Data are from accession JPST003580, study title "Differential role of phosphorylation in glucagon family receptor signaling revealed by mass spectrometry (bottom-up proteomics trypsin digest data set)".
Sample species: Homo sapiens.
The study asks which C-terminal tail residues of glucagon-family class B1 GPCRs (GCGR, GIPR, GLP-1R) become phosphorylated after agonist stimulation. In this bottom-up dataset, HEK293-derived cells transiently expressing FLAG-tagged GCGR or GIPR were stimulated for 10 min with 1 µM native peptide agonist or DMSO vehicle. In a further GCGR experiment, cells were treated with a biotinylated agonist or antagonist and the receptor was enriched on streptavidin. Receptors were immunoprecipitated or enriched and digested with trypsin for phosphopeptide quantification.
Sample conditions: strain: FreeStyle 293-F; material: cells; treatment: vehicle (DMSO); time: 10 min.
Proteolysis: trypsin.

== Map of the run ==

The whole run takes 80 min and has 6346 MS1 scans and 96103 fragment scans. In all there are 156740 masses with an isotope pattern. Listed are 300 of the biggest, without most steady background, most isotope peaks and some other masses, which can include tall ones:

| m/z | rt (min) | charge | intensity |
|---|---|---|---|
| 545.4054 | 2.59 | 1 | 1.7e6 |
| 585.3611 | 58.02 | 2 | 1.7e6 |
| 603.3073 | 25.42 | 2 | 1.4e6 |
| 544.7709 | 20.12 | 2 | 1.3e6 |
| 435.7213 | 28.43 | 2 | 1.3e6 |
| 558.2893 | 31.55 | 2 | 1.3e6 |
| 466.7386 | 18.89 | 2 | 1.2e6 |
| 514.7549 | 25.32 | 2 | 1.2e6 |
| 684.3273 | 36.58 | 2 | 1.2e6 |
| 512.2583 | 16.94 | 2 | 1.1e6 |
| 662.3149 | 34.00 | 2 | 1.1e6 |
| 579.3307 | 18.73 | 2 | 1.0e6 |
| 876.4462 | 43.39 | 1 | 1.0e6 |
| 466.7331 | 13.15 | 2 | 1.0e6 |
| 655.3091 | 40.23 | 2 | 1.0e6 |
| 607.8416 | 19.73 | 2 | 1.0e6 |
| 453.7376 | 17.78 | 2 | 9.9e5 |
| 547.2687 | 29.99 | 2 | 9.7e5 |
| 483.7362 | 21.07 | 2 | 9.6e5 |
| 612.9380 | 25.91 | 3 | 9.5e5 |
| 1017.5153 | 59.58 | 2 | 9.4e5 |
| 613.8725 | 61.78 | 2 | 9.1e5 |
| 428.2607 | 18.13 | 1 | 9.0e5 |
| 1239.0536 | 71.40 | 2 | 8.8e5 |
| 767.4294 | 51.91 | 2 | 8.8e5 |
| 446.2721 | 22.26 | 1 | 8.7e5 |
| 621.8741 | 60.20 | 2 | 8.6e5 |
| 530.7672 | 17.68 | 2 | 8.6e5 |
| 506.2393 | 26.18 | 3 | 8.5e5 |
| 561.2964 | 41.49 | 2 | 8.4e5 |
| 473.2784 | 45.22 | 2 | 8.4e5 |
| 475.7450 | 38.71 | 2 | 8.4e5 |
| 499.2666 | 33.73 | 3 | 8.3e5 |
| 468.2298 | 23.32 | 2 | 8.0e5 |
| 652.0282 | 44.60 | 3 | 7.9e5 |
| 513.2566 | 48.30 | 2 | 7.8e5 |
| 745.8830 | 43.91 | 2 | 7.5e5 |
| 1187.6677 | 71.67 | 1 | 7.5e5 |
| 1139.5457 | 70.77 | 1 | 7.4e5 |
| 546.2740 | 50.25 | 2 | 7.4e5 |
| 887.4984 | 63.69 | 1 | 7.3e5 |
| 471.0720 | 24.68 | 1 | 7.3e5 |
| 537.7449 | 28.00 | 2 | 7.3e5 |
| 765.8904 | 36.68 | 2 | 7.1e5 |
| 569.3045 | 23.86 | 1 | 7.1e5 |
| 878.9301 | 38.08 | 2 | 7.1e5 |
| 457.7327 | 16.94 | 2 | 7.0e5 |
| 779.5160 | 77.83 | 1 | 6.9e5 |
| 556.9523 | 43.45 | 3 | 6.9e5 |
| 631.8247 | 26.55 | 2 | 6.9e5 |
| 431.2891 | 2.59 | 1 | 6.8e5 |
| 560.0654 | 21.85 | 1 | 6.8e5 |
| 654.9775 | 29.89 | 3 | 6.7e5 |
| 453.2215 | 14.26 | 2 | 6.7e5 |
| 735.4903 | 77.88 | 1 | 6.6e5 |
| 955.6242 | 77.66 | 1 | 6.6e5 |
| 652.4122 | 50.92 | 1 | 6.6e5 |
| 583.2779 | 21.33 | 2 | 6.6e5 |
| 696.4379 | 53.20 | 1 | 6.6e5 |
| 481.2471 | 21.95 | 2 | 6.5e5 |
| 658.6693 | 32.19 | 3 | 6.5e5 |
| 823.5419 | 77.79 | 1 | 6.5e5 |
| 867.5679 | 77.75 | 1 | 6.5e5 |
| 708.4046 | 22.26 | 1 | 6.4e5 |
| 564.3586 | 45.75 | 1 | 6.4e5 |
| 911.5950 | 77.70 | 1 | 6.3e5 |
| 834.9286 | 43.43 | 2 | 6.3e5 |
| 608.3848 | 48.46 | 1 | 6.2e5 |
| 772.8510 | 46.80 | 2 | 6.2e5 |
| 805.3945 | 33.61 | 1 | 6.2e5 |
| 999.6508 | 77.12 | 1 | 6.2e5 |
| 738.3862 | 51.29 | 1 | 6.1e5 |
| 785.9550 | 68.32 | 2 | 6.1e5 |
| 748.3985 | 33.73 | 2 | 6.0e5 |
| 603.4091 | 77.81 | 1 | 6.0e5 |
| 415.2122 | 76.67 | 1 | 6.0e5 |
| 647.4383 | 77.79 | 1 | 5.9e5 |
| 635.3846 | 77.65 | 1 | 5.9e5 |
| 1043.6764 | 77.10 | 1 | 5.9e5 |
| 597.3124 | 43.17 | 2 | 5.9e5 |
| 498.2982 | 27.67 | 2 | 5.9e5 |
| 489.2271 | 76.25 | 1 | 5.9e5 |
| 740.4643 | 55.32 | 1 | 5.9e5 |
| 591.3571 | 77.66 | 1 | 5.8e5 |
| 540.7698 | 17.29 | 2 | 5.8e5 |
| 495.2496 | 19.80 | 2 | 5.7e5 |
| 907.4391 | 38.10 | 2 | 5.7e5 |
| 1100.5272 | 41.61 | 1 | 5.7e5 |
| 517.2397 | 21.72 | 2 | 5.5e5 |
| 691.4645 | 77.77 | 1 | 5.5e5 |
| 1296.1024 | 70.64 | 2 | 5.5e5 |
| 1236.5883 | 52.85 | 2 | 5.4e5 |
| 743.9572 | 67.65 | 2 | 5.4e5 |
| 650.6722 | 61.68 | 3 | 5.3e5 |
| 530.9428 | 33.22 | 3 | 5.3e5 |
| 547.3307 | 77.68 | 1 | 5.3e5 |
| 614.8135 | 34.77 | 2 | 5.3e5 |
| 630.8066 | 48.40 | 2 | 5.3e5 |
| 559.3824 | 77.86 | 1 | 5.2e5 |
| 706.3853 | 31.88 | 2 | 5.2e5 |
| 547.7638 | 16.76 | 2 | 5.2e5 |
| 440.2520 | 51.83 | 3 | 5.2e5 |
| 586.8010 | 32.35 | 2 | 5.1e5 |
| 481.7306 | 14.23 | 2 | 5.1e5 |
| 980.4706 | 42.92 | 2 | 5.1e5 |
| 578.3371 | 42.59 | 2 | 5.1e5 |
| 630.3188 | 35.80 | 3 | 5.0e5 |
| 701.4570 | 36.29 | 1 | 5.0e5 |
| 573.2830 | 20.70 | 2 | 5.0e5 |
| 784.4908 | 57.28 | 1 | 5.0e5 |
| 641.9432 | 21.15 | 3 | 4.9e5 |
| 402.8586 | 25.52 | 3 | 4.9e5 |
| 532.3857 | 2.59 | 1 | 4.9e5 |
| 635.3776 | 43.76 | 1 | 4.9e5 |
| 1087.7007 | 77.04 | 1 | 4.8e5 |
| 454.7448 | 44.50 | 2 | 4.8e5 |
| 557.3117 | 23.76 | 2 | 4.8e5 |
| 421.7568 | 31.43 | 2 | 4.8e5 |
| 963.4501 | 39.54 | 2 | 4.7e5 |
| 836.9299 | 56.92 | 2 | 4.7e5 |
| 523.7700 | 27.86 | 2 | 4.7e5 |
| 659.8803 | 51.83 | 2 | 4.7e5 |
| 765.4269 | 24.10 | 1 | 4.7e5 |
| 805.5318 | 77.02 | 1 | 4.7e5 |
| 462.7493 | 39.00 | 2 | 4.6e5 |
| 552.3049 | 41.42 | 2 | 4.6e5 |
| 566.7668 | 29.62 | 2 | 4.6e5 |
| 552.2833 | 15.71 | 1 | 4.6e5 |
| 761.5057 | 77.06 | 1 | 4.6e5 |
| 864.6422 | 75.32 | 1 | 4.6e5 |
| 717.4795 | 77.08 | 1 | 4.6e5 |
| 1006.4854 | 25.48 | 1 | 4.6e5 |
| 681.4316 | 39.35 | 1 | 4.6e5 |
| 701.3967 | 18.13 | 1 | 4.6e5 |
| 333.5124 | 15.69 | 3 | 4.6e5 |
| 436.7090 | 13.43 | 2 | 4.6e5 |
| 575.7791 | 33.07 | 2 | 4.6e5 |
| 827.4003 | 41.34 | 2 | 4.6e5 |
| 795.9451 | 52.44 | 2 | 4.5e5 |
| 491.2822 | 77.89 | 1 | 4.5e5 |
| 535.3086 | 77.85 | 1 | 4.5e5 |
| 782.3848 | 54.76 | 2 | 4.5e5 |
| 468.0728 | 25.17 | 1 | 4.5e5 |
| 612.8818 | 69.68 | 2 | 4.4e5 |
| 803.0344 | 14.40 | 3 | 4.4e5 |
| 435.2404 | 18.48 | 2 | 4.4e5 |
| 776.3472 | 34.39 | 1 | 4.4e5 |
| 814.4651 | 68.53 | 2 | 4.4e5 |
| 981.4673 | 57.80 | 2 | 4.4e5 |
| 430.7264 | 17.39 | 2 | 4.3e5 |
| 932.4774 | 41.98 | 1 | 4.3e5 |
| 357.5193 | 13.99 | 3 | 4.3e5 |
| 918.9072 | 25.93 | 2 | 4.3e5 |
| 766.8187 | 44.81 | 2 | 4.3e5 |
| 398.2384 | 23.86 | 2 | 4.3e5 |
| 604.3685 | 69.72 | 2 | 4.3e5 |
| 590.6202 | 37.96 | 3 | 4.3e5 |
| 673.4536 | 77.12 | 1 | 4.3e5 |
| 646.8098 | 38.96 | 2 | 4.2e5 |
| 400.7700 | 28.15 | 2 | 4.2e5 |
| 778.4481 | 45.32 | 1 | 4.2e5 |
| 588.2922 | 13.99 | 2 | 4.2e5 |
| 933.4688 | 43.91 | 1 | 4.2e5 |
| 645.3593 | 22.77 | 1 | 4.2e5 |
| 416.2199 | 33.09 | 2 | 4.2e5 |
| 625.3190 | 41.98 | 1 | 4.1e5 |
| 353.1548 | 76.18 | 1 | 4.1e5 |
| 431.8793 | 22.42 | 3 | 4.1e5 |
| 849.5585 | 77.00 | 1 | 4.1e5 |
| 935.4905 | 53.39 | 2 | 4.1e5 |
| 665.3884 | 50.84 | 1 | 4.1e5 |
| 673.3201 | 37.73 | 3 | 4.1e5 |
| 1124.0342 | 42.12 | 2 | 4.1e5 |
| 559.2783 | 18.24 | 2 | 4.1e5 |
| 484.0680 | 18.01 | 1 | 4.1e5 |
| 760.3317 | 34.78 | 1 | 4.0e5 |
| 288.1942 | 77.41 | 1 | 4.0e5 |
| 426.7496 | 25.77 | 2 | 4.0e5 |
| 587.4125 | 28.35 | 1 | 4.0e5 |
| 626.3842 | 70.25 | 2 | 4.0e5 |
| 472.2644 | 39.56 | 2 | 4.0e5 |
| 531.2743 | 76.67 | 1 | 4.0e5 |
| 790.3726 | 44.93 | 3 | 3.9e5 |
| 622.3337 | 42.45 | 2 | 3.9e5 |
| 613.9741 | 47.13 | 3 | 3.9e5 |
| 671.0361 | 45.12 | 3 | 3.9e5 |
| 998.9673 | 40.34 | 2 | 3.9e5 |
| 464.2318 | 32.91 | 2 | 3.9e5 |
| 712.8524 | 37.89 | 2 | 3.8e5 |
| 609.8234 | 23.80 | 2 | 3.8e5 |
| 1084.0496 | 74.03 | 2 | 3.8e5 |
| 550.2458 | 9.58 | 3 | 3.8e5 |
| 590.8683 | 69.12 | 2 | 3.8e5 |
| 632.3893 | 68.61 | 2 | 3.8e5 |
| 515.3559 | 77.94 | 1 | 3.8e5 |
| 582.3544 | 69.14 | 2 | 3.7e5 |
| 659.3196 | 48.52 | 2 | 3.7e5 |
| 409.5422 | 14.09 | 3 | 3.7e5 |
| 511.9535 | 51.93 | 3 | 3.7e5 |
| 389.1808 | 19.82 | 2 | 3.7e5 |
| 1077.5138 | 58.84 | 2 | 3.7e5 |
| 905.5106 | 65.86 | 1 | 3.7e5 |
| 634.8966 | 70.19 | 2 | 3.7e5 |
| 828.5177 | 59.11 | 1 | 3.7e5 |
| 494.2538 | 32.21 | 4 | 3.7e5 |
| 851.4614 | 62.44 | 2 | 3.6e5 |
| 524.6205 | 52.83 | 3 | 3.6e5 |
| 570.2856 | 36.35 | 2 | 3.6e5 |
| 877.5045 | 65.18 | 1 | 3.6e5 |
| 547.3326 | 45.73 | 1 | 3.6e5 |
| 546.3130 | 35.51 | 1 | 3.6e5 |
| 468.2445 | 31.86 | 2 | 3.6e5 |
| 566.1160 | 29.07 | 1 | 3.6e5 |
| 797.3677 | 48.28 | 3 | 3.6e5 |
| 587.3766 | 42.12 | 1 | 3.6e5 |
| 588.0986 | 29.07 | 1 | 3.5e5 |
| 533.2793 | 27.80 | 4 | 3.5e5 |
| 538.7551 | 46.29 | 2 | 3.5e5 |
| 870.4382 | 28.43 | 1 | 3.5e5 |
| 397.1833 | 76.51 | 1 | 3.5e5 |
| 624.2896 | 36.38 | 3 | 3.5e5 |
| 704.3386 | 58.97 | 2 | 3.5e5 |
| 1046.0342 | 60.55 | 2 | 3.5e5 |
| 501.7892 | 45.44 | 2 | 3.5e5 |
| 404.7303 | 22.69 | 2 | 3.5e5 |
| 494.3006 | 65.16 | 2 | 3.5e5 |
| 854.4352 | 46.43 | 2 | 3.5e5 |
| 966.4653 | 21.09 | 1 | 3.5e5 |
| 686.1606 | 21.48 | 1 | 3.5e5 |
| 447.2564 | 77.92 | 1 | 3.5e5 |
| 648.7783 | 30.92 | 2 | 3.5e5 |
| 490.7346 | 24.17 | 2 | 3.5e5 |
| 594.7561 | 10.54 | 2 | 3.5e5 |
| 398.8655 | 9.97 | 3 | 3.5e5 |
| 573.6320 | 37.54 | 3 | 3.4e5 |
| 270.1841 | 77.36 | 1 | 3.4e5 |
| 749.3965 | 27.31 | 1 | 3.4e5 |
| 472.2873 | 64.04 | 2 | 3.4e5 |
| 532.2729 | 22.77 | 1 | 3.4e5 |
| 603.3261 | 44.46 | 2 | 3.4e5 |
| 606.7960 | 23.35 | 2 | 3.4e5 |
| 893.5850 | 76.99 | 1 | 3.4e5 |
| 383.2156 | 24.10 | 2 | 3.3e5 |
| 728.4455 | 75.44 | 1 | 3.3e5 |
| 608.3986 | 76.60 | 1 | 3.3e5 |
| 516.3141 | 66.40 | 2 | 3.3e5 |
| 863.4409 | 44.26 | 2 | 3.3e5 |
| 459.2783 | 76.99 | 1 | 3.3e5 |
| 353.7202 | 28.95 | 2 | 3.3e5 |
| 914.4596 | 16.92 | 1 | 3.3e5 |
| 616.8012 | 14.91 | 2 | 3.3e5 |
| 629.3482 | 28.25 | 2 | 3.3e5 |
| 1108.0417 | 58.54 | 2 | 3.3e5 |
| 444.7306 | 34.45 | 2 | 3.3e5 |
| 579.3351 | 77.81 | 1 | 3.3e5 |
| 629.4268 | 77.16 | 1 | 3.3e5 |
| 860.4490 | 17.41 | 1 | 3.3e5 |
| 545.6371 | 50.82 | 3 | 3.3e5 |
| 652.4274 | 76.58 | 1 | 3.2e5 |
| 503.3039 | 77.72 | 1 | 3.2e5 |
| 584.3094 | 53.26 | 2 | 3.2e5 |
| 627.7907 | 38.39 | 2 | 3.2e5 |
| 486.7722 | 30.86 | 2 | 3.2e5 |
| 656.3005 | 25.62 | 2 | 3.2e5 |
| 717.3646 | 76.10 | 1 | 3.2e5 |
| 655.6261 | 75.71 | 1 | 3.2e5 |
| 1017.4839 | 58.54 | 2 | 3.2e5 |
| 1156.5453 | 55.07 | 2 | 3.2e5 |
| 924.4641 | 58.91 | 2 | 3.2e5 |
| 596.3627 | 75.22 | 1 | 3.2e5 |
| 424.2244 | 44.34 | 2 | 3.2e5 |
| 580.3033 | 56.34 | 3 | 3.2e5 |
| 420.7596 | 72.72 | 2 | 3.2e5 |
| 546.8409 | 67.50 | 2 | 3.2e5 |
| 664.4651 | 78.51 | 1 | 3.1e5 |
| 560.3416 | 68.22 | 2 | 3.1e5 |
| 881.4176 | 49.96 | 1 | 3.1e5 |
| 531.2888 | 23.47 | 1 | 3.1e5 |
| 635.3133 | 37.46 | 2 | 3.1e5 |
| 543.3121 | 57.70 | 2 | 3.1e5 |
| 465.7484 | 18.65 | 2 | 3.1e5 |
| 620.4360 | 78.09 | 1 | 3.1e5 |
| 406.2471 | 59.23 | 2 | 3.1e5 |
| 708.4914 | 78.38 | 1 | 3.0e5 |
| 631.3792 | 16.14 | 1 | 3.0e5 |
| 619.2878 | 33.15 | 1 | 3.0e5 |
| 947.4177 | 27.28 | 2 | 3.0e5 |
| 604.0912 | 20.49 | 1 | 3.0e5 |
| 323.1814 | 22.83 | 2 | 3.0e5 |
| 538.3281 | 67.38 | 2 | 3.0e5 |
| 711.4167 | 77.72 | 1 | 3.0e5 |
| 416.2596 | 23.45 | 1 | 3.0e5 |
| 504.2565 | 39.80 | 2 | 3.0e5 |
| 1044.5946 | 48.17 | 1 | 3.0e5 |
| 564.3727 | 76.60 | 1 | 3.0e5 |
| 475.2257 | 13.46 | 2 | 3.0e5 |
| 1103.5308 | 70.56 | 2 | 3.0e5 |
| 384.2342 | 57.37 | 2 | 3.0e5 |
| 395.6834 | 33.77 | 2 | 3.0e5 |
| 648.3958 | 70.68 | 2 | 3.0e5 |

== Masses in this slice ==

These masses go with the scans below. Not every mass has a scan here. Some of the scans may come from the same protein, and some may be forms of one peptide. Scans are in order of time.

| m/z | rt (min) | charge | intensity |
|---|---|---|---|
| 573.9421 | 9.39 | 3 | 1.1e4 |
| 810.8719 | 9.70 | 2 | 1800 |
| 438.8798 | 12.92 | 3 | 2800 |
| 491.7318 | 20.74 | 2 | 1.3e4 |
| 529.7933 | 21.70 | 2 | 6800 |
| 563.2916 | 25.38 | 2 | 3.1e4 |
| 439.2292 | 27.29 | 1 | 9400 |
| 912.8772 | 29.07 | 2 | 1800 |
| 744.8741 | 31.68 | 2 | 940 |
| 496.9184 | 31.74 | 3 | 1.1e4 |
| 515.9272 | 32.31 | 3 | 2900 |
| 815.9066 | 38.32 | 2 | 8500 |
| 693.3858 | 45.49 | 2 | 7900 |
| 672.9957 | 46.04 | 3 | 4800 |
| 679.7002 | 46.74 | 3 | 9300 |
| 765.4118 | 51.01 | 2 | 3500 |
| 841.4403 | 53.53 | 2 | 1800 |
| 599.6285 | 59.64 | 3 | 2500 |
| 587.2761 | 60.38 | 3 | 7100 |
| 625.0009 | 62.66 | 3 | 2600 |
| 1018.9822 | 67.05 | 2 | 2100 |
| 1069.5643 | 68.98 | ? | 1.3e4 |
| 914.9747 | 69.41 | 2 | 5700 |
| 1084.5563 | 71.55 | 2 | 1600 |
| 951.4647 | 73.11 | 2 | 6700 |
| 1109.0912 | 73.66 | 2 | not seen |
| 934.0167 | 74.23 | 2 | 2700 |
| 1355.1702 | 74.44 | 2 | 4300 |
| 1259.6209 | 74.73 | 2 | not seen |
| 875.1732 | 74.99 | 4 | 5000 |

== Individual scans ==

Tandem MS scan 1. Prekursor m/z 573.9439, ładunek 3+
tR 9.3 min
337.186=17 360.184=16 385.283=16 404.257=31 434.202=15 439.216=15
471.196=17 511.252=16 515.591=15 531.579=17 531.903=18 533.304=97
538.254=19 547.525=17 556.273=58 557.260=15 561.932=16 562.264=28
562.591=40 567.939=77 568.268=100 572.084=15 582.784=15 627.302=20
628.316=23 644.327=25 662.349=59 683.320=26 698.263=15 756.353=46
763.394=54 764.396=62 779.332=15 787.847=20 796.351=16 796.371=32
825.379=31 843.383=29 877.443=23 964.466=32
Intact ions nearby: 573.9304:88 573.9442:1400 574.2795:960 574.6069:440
ID: KPENSAESNTEETKR
Conf.: 99%
Matched peaks: 337.186 b3-H2O, 404.257 y3, 439.216 y7++, 533.304 y4, 538.254 b5-H2O, 556.273 b5, 567.939 precursor-H2O+++, 568.268 precursor-NH3+++, 582.784 y10++, 627.302 b6, 644.327 y5-H2O, 662.349 y5, 683.320 y12++, 756.353 b7, 763.394 y6, 787.847 y14-NH3++, 796.371 y14++, 825.379 b8-H2O, 843.383 b8, 877.443 y7, 964.466 y8

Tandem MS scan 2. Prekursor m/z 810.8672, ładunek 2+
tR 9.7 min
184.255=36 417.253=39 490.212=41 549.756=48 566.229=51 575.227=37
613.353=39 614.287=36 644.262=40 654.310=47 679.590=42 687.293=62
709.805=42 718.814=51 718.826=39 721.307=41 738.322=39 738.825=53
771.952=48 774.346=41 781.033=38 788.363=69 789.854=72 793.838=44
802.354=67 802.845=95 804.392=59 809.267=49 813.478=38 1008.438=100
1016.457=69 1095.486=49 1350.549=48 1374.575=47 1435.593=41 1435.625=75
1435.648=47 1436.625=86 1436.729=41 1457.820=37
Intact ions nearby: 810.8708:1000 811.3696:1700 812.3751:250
ID: (cam)-KPENSAESNTEETK
Conf.: 30%
Alternative assignments: K(cam)PENSAESNTEETK (5%); something unlisted (65%)
The site of the modification is ambiguous.
Matched peaks (best match): 687.293 b12++, 709.805 y13-NH3++, 802.354 precursor-NH3++, 1008.438 y9, 1095.486 y10, 1435.625 y13, 1436.625 y13 M+1

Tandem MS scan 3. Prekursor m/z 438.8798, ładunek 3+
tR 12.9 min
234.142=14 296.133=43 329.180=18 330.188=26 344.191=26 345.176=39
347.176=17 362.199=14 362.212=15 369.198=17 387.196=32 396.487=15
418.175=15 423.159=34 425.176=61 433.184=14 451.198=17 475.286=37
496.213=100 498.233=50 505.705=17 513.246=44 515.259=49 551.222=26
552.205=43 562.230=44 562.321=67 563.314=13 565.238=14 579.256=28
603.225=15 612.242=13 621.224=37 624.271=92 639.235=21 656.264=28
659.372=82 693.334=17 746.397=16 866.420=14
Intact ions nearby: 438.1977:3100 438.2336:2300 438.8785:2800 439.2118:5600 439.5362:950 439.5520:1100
ID: QSHSESPSLQSK
Conf.: 99%
Matched peaks: 234.142 y2, 329.180 int SLQ, 330.188 y6++, 344.191 y3-H2O, 345.176 y3-NH3, 362.199 y3, 423.159 b4-NH3, 475.286 y4, 551.222 b5-H2O, 552.205 b5-NH3, 562.321 y5, 639.235 b6-NH3, 656.264 b6, 659.372 y6, 746.397 y7

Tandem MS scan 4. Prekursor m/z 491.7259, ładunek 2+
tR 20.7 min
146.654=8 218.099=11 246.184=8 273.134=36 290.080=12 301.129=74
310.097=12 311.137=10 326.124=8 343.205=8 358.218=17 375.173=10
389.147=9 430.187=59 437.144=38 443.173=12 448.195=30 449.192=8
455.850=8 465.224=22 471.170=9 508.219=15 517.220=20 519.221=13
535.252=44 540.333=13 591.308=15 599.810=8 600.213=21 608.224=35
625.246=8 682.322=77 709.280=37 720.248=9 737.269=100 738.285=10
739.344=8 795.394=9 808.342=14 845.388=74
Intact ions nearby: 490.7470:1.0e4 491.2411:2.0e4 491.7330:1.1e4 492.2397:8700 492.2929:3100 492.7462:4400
ID: HYFC(cam)EVK
Conf.: 98%
Matched peaks: 246.184 y2, 273.134 a2, 290.080 int C(cam)E, 301.129 b2, 311.137 int YF, 389.147 int C(cam)EV, 430.187 b3-H2O, 448.195 b3, 471.170 int YFC(cam), 535.252 y4, 600.213 int YFC(cam)E, 608.224 b4, 682.322 y5, 737.269 b5, 845.388 y6

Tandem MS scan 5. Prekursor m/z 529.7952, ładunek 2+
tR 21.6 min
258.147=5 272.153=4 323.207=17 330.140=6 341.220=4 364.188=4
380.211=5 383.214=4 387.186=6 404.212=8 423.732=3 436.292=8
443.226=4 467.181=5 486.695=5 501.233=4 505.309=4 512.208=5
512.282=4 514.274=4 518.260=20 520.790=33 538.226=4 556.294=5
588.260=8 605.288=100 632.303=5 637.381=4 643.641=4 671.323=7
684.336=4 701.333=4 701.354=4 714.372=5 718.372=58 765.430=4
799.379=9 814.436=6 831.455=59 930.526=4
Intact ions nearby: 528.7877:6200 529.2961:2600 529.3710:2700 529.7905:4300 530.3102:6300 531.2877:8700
ID: QVLISNQEK
Conf.: 99%
Matched peaks: 258.147 y2-H2O, 323.207 b3-H2O, 330.140 int SNQ, 341.220 b3, 387.186 y3-NH3, 404.212 y3, 436.292 b4-H2O, 443.226 int ISNQ, 501.233 y4-NH3, 518.260 y4, 520.790 precursor-H2O++, 588.260 y5-NH3, 605.288 y5, 701.354 y6-NH3, 718.372 y6, 765.430 b7-H2O, 814.436 y7-NH3, 831.455 y7, 930.526 y8

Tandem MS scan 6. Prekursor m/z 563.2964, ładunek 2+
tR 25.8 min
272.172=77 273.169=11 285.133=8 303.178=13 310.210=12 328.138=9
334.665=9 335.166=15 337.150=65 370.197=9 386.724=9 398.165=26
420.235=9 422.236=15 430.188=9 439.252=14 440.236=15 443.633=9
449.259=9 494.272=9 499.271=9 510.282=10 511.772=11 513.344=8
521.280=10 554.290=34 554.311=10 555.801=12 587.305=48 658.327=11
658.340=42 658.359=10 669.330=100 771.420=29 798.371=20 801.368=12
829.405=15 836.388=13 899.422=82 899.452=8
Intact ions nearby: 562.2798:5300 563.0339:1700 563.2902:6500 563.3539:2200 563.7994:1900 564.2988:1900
ID: ILTEPNADPR
Conf.: 99%
Matched peaks: 272.172 y2, 310.210 b3-H2O, 335.166 y6++, 398.165 int PNAD, 439.252 b4-H2O, 554.290 precursor-H2O++, 554.311 b5, 669.330 y6, 798.371 y7, 899.422 y8

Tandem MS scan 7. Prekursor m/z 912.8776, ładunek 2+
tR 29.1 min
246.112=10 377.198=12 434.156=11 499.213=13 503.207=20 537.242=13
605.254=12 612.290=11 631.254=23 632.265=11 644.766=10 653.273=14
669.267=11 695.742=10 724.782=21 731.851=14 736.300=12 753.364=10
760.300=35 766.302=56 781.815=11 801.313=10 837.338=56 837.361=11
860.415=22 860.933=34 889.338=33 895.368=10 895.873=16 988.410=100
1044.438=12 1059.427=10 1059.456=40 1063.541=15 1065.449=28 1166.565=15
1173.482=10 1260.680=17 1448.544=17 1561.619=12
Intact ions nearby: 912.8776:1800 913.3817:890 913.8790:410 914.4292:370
ID: DKEEEEEVAGGDC(cam)IGST
Conf.: 99%
Matched peaks: 246.112 y3-H2O, 377.198 y4, 537.242 y5, 631.254 b5, 644.766 b12++, 724.782 b13++, 760.300 b6, 766.302 y8, 801.313 b15-NH3++, 837.338 y9, 889.338 b7, 988.410 b8, 1059.456 b9, 1065.449 y11, 1173.482 b11, 1448.544 b13, 1561.619 b14

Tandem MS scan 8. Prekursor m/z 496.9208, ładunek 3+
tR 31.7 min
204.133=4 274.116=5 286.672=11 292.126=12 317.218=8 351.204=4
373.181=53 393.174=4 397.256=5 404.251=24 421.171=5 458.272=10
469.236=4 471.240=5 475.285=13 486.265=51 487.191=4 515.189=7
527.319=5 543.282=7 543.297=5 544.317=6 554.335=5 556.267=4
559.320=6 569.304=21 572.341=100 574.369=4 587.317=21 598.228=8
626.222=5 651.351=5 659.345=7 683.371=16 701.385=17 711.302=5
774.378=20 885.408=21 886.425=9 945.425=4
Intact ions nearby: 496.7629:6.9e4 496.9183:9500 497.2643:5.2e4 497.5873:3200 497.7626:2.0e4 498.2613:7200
ID: RTDLTQDDFHLK
Conf.: 99%
Matched peaks: 373.181 b3, 397.256 y3, 458.272 a4, 469.236 b4-NH3, 486.265 b4, 515.189 int DDFH, 544.317 y4, 559.320 a5, 569.304 b5-H2O, 587.317 b5, 659.345 y5, 774.378 y6, 885.408 y7-NH3, 945.425 b8

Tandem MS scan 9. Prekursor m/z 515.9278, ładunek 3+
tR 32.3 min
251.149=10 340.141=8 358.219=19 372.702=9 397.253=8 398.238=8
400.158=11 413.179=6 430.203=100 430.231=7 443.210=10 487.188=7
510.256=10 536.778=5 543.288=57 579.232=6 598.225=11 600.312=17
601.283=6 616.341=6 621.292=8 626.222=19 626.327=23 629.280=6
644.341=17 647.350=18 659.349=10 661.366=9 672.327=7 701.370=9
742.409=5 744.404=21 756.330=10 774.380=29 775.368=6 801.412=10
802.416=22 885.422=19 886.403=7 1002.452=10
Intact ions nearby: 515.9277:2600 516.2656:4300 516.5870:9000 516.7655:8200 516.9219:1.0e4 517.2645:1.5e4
Relative to scan 8, this peptide measures about 57.02 Da heavier. The peaks in common include scan 8's y3, y5 and y6. Moved by the same mass: scan 8's b3 to 430.203, b4 to 543.288, b5 to 644.341, b8 to 1002.452.
ID: (cam)-RTDLTQDDFHLK
Conf.: 75%
Alternative assignments: something unlisted (25%)
Matched peaks: 251.149 int HL, 397.253 y3, 400.158 int DFH, 413.179 b3-NH3, 430.203 b3, 443.210 y7-NH3++, 510.256 precursor-NH3+++, 543.288 b4, 616.341 a5, 626.327 b5-H2O, 644.341 b5, 659.349 y5, 774.380 y6, 885.422 y7-NH3, 1002.452 b8

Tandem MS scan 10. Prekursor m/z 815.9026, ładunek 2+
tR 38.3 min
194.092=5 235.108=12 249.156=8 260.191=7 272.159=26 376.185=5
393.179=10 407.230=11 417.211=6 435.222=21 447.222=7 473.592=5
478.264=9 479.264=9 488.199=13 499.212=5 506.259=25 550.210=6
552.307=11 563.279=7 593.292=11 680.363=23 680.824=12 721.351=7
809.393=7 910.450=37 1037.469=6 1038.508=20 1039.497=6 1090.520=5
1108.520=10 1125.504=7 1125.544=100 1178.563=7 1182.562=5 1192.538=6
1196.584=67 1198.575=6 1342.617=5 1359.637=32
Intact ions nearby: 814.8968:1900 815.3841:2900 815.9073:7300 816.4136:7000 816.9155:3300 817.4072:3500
ID: SAIYASQTEQEYLK
Conf.: 99%
Matched peaks: 235.108 int YA, 272.159 b3, 407.230 a4, 417.211 b4-H2O, 435.222 b4, 447.222 y7-NH3++, 478.264 a5, 488.199 int TEQE, 506.259 b5, 550.210 int EQEY, 552.307 y4, 563.279 y9++, 593.292 b6, 680.363 y5, 721.351 b7, 809.393 y6, 910.450 y7, 1038.508 y8, 1108.520 y9-NH3, 1125.544 y9, 1178.563 y10-H2O, 1196.584 y10, 1342.617 y11-NH3, 1359.637 y11

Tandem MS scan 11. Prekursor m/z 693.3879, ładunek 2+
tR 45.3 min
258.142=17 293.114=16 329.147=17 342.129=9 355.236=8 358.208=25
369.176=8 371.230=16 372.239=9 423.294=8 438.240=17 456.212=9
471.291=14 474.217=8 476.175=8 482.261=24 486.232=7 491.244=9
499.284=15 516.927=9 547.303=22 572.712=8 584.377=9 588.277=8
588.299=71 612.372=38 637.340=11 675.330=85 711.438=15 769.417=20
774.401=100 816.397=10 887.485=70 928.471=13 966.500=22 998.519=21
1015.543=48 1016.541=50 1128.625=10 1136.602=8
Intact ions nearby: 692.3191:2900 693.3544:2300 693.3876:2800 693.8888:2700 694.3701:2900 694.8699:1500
ID: SGLIQIVSPENTK
Conf.: 99%
Matched peaks: 258.142 b3, 355.236 int LIQ, 371.230 b4, 471.291 a5, 474.217 y4-NH3, 482.261 b5-NH3, 491.244 y4, 499.284 b5, 584.377 a6, 588.299 y5, 612.372 b6, 675.330 y6, 711.438 b7, 774.401 y7, 887.485 y8, 998.519 y9-NH3, 1015.543 y9, 1016.541 y9 M+1, 1128.625 y10

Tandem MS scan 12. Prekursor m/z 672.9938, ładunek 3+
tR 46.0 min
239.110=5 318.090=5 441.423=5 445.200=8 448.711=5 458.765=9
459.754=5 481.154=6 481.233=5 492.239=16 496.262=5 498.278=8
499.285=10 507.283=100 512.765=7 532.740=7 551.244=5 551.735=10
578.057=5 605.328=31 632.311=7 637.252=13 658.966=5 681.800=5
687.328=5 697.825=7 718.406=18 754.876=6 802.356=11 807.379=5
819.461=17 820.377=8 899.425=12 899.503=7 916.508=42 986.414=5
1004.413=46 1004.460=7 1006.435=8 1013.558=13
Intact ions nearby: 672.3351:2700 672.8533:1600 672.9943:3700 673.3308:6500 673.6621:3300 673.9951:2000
ID: LHC(cam)LYDSDPPTLLETSR
Conf.: 99%
Matched peaks: 445.200 b7++, 458.765 y8++, 481.154 int YDSD, 492.239 y4, 498.278 y9-H2O++, 507.283 y9++, 551.244 b9++, 605.328 y5, 687.328 b5, 697.825 b12-H2O++, 718.406 y6, 802.356 b6, 819.461 y7, 916.508 y8, 986.414 b8-H2O, 1004.413 b8, 1013.558 y9

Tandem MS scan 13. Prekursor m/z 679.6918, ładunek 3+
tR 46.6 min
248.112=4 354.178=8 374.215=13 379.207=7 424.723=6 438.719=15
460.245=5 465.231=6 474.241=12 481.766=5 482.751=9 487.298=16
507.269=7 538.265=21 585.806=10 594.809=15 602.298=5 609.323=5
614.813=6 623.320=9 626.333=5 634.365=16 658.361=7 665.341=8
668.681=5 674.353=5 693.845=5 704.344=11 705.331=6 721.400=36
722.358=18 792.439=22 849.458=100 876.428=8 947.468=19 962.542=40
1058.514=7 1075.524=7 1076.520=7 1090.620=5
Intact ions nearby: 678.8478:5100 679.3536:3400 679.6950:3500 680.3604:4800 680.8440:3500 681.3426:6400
ID: QHLGATGGPGAQLGASFLQAR
Conf.: 99%
Matched peaks: 248.112 b2-H2O, 354.178 int PGAQ, 374.215 y3, 379.207 b3, 438.719 b10++, 465.231 b11-H2O++, 474.241 b11++, 481.766 y9++, 487.298 y4, 507.269 b5, 538.265 b12++, 585.806 b13-H2O++, 594.809 b13++, 614.813 b14-NH3++, 623.320 b14++, 634.365 y5, 658.361 y13++, 665.341 b7, 693.845 b16-NH3++, 704.344 b8-H2O, 705.331 b8-NH3, 721.400 y6, 722.358 b8, 792.439 y7, 849.458 y8, 876.428 b10, 947.468 b11, 962.542 y9, 1058.514 b12-NH3, 1075.524 b12, 1076.520 b12 M+1, 1090.620 y10

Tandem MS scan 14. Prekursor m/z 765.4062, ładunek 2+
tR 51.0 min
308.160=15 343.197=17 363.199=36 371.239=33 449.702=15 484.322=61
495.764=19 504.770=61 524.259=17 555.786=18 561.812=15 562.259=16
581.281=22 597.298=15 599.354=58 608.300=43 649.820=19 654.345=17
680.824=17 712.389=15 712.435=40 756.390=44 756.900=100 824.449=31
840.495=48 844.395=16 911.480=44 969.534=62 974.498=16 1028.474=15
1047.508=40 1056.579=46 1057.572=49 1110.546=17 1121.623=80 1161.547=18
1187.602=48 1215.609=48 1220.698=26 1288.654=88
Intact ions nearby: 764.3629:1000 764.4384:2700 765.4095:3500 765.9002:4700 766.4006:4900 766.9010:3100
ID: QITMSEQLDLPVR
Conf.: 99%
Matched peaks: 343.197 b3, 371.239 y3, 484.322 y4, 599.354 y5, 712.435 y6, 756.390 precursor-H2O++, 840.495 y7, 969.534 y8, 1028.474 b9-H2O, 1056.579 y9, 1187.602 y10, 1288.654 y11

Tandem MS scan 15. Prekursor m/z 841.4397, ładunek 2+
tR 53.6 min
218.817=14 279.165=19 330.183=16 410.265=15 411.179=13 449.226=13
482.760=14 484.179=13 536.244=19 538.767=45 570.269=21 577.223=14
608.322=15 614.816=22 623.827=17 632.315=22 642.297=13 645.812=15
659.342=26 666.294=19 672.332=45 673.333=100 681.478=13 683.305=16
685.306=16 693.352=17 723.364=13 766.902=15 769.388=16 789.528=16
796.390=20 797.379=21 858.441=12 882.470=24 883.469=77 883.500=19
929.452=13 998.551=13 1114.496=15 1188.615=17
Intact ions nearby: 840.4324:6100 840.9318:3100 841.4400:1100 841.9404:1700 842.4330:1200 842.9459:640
ID: QHLGATGGPGAQLGASFL
Conf.: 60%
Alternative assignments: something unlisted (40%)
Matched peaks: 279.165 y2, 608.322 b6, 614.816 b14-NH3++, 693.352 b16-H2O++, 929.452 b11-H2O, 1188.615 b13

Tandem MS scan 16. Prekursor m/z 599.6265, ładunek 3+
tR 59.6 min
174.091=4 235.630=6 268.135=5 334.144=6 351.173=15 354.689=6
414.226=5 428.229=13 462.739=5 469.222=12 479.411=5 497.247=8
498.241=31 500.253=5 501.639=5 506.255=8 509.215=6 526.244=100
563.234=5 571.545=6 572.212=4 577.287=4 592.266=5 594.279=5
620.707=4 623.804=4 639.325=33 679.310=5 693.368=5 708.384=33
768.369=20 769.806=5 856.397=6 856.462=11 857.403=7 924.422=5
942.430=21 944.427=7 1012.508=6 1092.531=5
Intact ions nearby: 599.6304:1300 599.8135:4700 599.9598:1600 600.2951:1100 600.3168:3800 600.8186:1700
ID: NHVFPLFSSELGYMR
Conf.: 99%
Matched peaks: 334.144 b3-NH3, 351.173 b3, 354.689 b6++, 428.229 b7++, 462.739 b8-H2O++, 469.222 y3, 498.241 b4, 506.255 b9-H2O++, 509.215 y4-NH3, 526.244 y4, 577.287 b5-H2O, 639.325 y5, 708.384 b6, 768.369 y6, 924.422 y8-H2O, 942.430 y8

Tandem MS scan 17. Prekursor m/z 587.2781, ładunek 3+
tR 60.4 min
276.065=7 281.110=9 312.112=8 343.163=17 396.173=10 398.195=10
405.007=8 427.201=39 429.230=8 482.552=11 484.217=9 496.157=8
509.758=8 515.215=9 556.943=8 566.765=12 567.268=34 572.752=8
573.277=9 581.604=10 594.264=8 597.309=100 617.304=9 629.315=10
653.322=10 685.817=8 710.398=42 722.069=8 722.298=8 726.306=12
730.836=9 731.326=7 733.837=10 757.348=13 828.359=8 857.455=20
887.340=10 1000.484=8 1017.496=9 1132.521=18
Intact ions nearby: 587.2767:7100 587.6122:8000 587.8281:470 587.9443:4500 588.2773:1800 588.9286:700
ID: WLNDVDC(cam)FLGLHDR
Conf.: 99%
Matched peaks: 276.065 int DC(cam), 343.163 int LND, 427.201 y3, 429.230 y7++, 566.765 y9++, 581.604 precursor-NH3+++, 597.309 y5, 710.398 y6, 726.306 b6-NH3, 730.836 y12++, 857.455 y7, 1000.484 y8-NH3, 1017.496 y8, 1132.521 y9

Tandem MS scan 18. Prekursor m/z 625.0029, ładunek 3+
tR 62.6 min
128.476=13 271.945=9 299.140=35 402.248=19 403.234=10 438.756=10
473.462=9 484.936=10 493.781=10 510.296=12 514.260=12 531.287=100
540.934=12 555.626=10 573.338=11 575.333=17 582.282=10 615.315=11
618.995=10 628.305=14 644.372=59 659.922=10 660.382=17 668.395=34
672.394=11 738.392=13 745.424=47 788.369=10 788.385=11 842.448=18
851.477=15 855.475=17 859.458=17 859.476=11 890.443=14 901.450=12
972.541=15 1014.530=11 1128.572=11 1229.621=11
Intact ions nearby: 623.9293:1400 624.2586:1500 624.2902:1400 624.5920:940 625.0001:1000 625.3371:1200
ID: YYNPHLLLNTLENLR
Conf.: 99%
Matched peaks: 299.140 a2, 402.248 y3, 514.260 y4-NH3, 531.287 y4, 615.315 b10++, 618.995 precursor-H2O+++, 644.372 y5, 668.395 y11++, 745.424 y6, 788.369 b6, 842.448 y7-NH3, 855.475 y14++, 859.458 y7, 901.450 b7, 972.541 y8, 1014.530 b8, 1128.572 b9, 1229.621 b10

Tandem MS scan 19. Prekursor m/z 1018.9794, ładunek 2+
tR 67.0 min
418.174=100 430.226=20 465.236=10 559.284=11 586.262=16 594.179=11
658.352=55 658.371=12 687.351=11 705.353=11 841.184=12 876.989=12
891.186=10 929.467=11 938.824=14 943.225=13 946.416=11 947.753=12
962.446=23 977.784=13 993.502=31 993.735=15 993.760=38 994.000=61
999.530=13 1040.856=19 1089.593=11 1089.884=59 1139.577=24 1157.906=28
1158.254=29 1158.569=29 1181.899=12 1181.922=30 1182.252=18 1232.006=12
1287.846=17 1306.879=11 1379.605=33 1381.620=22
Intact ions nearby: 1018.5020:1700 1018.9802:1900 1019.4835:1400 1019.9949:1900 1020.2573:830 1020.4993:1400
ID: (cam)-FSAPVVPSSFNFGGPAPGMN
Conf.: 40%
Alternative assignments: something unlisted (60%)
Matched peaks: 418.174 y4, 559.284 b5, 586.262 y6, 658.352 b6, 929.467 b9, 1379.605 y14

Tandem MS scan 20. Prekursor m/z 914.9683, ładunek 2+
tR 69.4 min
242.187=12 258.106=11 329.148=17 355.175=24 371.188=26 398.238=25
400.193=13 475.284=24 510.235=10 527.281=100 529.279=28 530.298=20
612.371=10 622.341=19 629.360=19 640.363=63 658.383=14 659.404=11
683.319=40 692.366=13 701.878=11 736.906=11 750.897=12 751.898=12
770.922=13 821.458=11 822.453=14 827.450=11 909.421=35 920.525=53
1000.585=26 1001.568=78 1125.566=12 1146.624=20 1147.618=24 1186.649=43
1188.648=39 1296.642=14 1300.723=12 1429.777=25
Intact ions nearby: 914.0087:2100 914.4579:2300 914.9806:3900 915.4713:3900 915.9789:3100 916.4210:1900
ID: KYPGVIYVPEPWAFY
Conf.: 99%
Matched peaks: 329.148 y2, 355.175 int PWA, 400.193 y3, 510.235 int PEPW, 530.298 int PGVIY, 622.341 b11++, 658.383 b6, 683.319 y5, 750.897 b13++, 821.458 b7, 909.421 y7, 920.525 b8, 1146.624 b10, 1147.618 b10 M+1, 1429.777 b12

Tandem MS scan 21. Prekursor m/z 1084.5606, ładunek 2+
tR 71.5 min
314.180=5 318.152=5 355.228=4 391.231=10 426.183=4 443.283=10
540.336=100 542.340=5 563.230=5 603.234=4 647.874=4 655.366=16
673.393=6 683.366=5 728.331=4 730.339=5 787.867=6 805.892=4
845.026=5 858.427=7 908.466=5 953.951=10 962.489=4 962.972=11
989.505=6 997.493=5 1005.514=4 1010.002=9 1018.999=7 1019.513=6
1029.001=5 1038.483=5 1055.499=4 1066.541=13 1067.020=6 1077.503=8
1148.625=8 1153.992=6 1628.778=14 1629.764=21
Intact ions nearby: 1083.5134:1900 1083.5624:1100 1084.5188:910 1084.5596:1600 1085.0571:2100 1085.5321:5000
ID: NLGQVLLHC(cam)LYDSDPPTLL
Conf.: 80%
Alternative assignments: something unlisted (20%)
Matched peaks: 443.283 y4, 540.336 y5, 655.366 y6, 805.892 b14-H2O++, 953.951 b17-NH3++, 962.489 y17-NH3++, 1010.002 b18-H2O++, 1018.999 b18++, 1148.625 b10, 1628.778 b14

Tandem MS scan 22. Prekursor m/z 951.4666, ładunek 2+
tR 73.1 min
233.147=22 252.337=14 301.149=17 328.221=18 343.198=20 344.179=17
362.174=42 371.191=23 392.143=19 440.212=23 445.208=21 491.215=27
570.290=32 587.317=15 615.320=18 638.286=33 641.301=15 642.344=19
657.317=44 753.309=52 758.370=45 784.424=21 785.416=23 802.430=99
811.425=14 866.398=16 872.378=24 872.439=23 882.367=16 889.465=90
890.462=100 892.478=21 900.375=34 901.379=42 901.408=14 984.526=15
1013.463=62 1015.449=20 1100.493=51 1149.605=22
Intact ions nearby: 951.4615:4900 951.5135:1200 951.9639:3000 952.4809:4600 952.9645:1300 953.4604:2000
ID: FDVFEDFISPTTAAQTL
Conf.: 90%
Matched peaks: 233.147 y2, 301.149 int AQT, 343.198 y3-H2O, 344.179 y3-NH3, 362.174 b3, 371.191 int PTTA, 392.143 int FED, 491.215 int DVFE, 570.290 int PTTAAQ, 638.286 b5, 753.309 b6, 784.424 y8-H2O, 785.416 y8-NH3, 802.430 y8, 872.378 a7, 872.439 y9-NH3, 882.367 b7-H2O, 889.465 y9, 890.462 y9 M+1, 900.375 b7, 984.526 y10-H2O, 1013.463 b8, 1100.493 b9, 1149.605 y11

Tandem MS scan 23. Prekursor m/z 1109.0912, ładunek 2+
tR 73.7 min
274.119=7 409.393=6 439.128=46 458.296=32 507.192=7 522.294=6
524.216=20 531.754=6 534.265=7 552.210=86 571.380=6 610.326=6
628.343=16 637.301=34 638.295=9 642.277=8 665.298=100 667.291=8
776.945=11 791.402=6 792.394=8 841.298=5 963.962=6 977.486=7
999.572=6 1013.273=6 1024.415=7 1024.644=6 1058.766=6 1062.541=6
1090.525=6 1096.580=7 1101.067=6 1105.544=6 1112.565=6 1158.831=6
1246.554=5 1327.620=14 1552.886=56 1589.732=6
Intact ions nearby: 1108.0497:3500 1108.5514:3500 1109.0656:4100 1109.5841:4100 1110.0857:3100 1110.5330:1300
ID: C(cam)YDIIPETLLELGEIPTLK
Conf.: 90%
Matched peaks: 439.128 b3, 458.296 y4, 524.216 a4, 552.210 b4, 571.380 y5, 637.301 a5, 665.298 b5, 776.945 y14++, 999.572 y9, 1552.886 y14

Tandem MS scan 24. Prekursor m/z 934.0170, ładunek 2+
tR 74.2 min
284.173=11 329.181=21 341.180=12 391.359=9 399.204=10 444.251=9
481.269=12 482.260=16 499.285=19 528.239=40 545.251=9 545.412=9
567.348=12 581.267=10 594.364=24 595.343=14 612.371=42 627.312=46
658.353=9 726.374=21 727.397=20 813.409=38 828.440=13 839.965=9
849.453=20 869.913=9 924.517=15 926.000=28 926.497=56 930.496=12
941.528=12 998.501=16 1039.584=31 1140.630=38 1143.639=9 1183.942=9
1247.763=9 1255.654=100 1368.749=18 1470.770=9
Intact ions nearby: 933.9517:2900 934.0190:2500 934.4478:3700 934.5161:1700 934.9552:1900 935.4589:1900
ID: GILNTIDTLLSVVEDHK
Conf.: 99%
Matched peaks: 284.173 y2, 329.181 int LNT, 399.204 y3, 481.269 b5-H2O, 482.260 b5-NH3, 499.285 b5, 528.239 y4, 594.364 b6-H2O, 595.343 b6-NH3, 612.371 b6, 627.312 y5, 726.374 y6, 727.397 b7, 813.409 y7, 828.440 b8, 839.965 y15-H2O++, 924.517 b9-NH3, 926.497 y8, 941.528 b9, 1039.584 y9, 1140.630 y10, 1255.654 y11, 1368.749 y12

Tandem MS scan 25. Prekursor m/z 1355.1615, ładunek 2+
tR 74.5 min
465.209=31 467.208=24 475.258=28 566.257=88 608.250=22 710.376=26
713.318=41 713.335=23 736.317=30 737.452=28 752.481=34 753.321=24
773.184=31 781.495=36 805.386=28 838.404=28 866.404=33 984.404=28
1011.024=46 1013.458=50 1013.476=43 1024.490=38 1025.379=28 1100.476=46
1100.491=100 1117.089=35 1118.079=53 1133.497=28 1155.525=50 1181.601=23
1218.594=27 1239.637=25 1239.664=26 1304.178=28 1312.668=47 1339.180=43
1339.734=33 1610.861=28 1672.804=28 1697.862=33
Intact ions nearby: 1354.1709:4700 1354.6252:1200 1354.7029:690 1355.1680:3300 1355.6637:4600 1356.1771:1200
Against scan 22, this peptide measures about 807.39 Da heavier. The peaks in common include that scan's b6, b8 and b9.
ID: FDVFEDFISPTTAAQTLLFTAC(cam)SK
Conf.: 90%
Matched peaks: 465.209 y4, 566.257 y5, 713.335 y6, 753.321 b6, 1013.458 b8, 1100.491 b9, 1239.637 y11

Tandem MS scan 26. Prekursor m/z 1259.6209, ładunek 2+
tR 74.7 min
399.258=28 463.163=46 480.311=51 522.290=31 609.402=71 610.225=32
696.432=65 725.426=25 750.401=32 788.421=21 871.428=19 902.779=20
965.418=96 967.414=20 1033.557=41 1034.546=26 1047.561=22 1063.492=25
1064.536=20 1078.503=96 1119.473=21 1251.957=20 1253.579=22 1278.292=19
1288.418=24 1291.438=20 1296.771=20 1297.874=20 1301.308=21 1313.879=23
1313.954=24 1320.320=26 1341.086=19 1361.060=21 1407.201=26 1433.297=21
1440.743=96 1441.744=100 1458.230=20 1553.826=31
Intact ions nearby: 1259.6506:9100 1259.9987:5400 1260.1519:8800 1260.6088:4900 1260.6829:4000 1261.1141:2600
ID: (cam)-C(cam)SSAFQNLLPFYSPVVEDFIK
Conf.: 35%
Alternative assignments: something unlisted (65%)
Matched peaks: 463.163 b4, 522.290 y4, 610.225 b5, 750.401 y6, 965.418 b8, 1033.557 y9, 1078.503 b9, 1440.743 y12, 1441.744 y12 M+1, 1553.826 y13

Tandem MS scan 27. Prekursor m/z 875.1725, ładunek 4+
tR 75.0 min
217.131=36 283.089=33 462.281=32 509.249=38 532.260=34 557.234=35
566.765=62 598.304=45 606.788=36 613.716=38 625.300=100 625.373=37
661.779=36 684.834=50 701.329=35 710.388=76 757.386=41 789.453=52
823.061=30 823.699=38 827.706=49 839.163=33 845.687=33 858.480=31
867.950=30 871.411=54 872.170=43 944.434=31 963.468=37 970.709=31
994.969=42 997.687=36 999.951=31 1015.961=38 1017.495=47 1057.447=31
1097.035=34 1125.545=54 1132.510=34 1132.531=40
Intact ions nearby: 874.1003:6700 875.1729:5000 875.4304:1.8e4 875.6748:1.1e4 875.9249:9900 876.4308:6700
Against scan 17, the neutral mass is about 1737.85 Da heavier. Shared peaks include scan 17's y6, y8, y9 and y9++.
ID: FPNNVEPVTNHFITQWLNDVDC(cam)FLGLHDR
Conf.: 90%
Matched peaks: 217.131 a2, 509.249 y8++, 566.765 y9++, 625.300 b11++, 701.329 b6, 710.388 y6, 871.411 y14-H2O++, 944.434 y15++, 994.969 y16++, 1017.495 y8, 1125.545 b19-NH3++, 1132.531 y9

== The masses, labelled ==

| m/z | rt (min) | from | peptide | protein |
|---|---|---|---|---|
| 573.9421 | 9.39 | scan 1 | KPENSAESNTEETKR | SAAL1 |
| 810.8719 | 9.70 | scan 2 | (cam)-KPENSAESNTEETK (only a guess) | SAAL1, if the peptide is right |
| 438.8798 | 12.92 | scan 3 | QSHSESPSLQSK | SRRM2 |
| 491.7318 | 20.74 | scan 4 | HYFC(cam)EVK | IPO7 |
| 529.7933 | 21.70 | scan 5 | QVLISNQEK | IPO7 |
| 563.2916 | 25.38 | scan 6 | ILTEPNADPR | IPO7 |
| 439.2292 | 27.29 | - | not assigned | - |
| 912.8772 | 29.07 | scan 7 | DKEEEEEVAGGDC(cam)IGST | SAAL1 |
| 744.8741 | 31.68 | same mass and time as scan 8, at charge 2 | RTDLTQDDFHLK | SAAL1 |
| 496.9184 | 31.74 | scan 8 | RTDLTQDDFHLK | SAAL1 |
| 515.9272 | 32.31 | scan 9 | (cam)-RTDLTQDDFHLK (uncertain) | SAAL1, if the peptide is right |
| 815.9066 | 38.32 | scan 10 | SAIYASQTEQEYLK | SAAL1 |
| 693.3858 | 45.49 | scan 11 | SGLIQIVSPENTK | SAAL1 |
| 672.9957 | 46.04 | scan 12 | LHC(cam)LYDSDPPTLLETSR | SAAL1 |
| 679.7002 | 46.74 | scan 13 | QHLGATGGPGAQLGASFLQAR | CLN6 |
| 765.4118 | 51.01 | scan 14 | QITMSEQLDLPVR | IPO7 |
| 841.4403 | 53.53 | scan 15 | QHLGATGGPGAQLGASFL (uncertain) | CLN6, if the peptide is right |
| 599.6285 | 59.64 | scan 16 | NHVFPLFSSELGYMR | IPO7 |
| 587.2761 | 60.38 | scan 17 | WLNDVDC(cam)FLGLHDR | IPO7 |
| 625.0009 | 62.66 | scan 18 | YYNPHLLLNTLENLR | IPO7 |
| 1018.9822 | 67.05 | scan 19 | (cam)-FSAPVVPSSFNFGGPAPGMN (only a guess) | IPO7, if the peptide is right |
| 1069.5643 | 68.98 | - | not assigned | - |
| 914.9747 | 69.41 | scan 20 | KYPGVIYVPEPWAFY | CLN6 |
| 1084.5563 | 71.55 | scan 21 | NLGQVLLHC(cam)LYDSDPPTLL (uncertain) | SAAL1, if the peptide is right |
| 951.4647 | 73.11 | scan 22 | FDVFEDFISPTTAAQTL | IPO7 |
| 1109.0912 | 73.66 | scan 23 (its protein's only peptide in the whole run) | C(cam)YDIIPETLLELGEIPTLK | SKP2 (rests on one peptide) |
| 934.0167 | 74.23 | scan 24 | GILNTIDTLLSVVEDHK | IPO7 |
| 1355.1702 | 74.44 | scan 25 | FDVFEDFISPTTAAQTLLFTAC(cam)SK | IPO7 |
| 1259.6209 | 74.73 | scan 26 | (cam)-C(cam)SSAFQNLLPFYSPVVEDFIK (only a guess) | SAAL1, if the peptide is right |
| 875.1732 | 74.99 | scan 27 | FPNNVEPVTNHFITQWLNDVDC(cam)FLGLHDR | IPO7 |

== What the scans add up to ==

- Scans 1, 7, 8, 10, 11 and 12: 6 peptides of Protein SAAL1 (SAAL1, Q96ER3). These scans cover residues 13-29, 41-53, 142-158, 331-344 and 369-394 of its 474 residues. Scans 2, 9, 21 and 26 may belong here too.
- Scans 4, 5, 6, 14, 16, 17, 18, 22, 24, 25 and 27: 11 peptides of Importin-7 (IPO7, O95373). These scans cover residues 41-53, 380-403, 418-427, 459-473, 481-487, 522-530, 610-626 and 791-834 of its 1038 residues. Scan 19 may belong here too.
- Scans 13 and 20: 2 peptides of Ceroid-lipofuscinosis neuronal protein 6 (CLN6, Q9NWW5). These scans cover residues 8-28 and 289-303 of its 311 residues. Scan 15 may belong here too.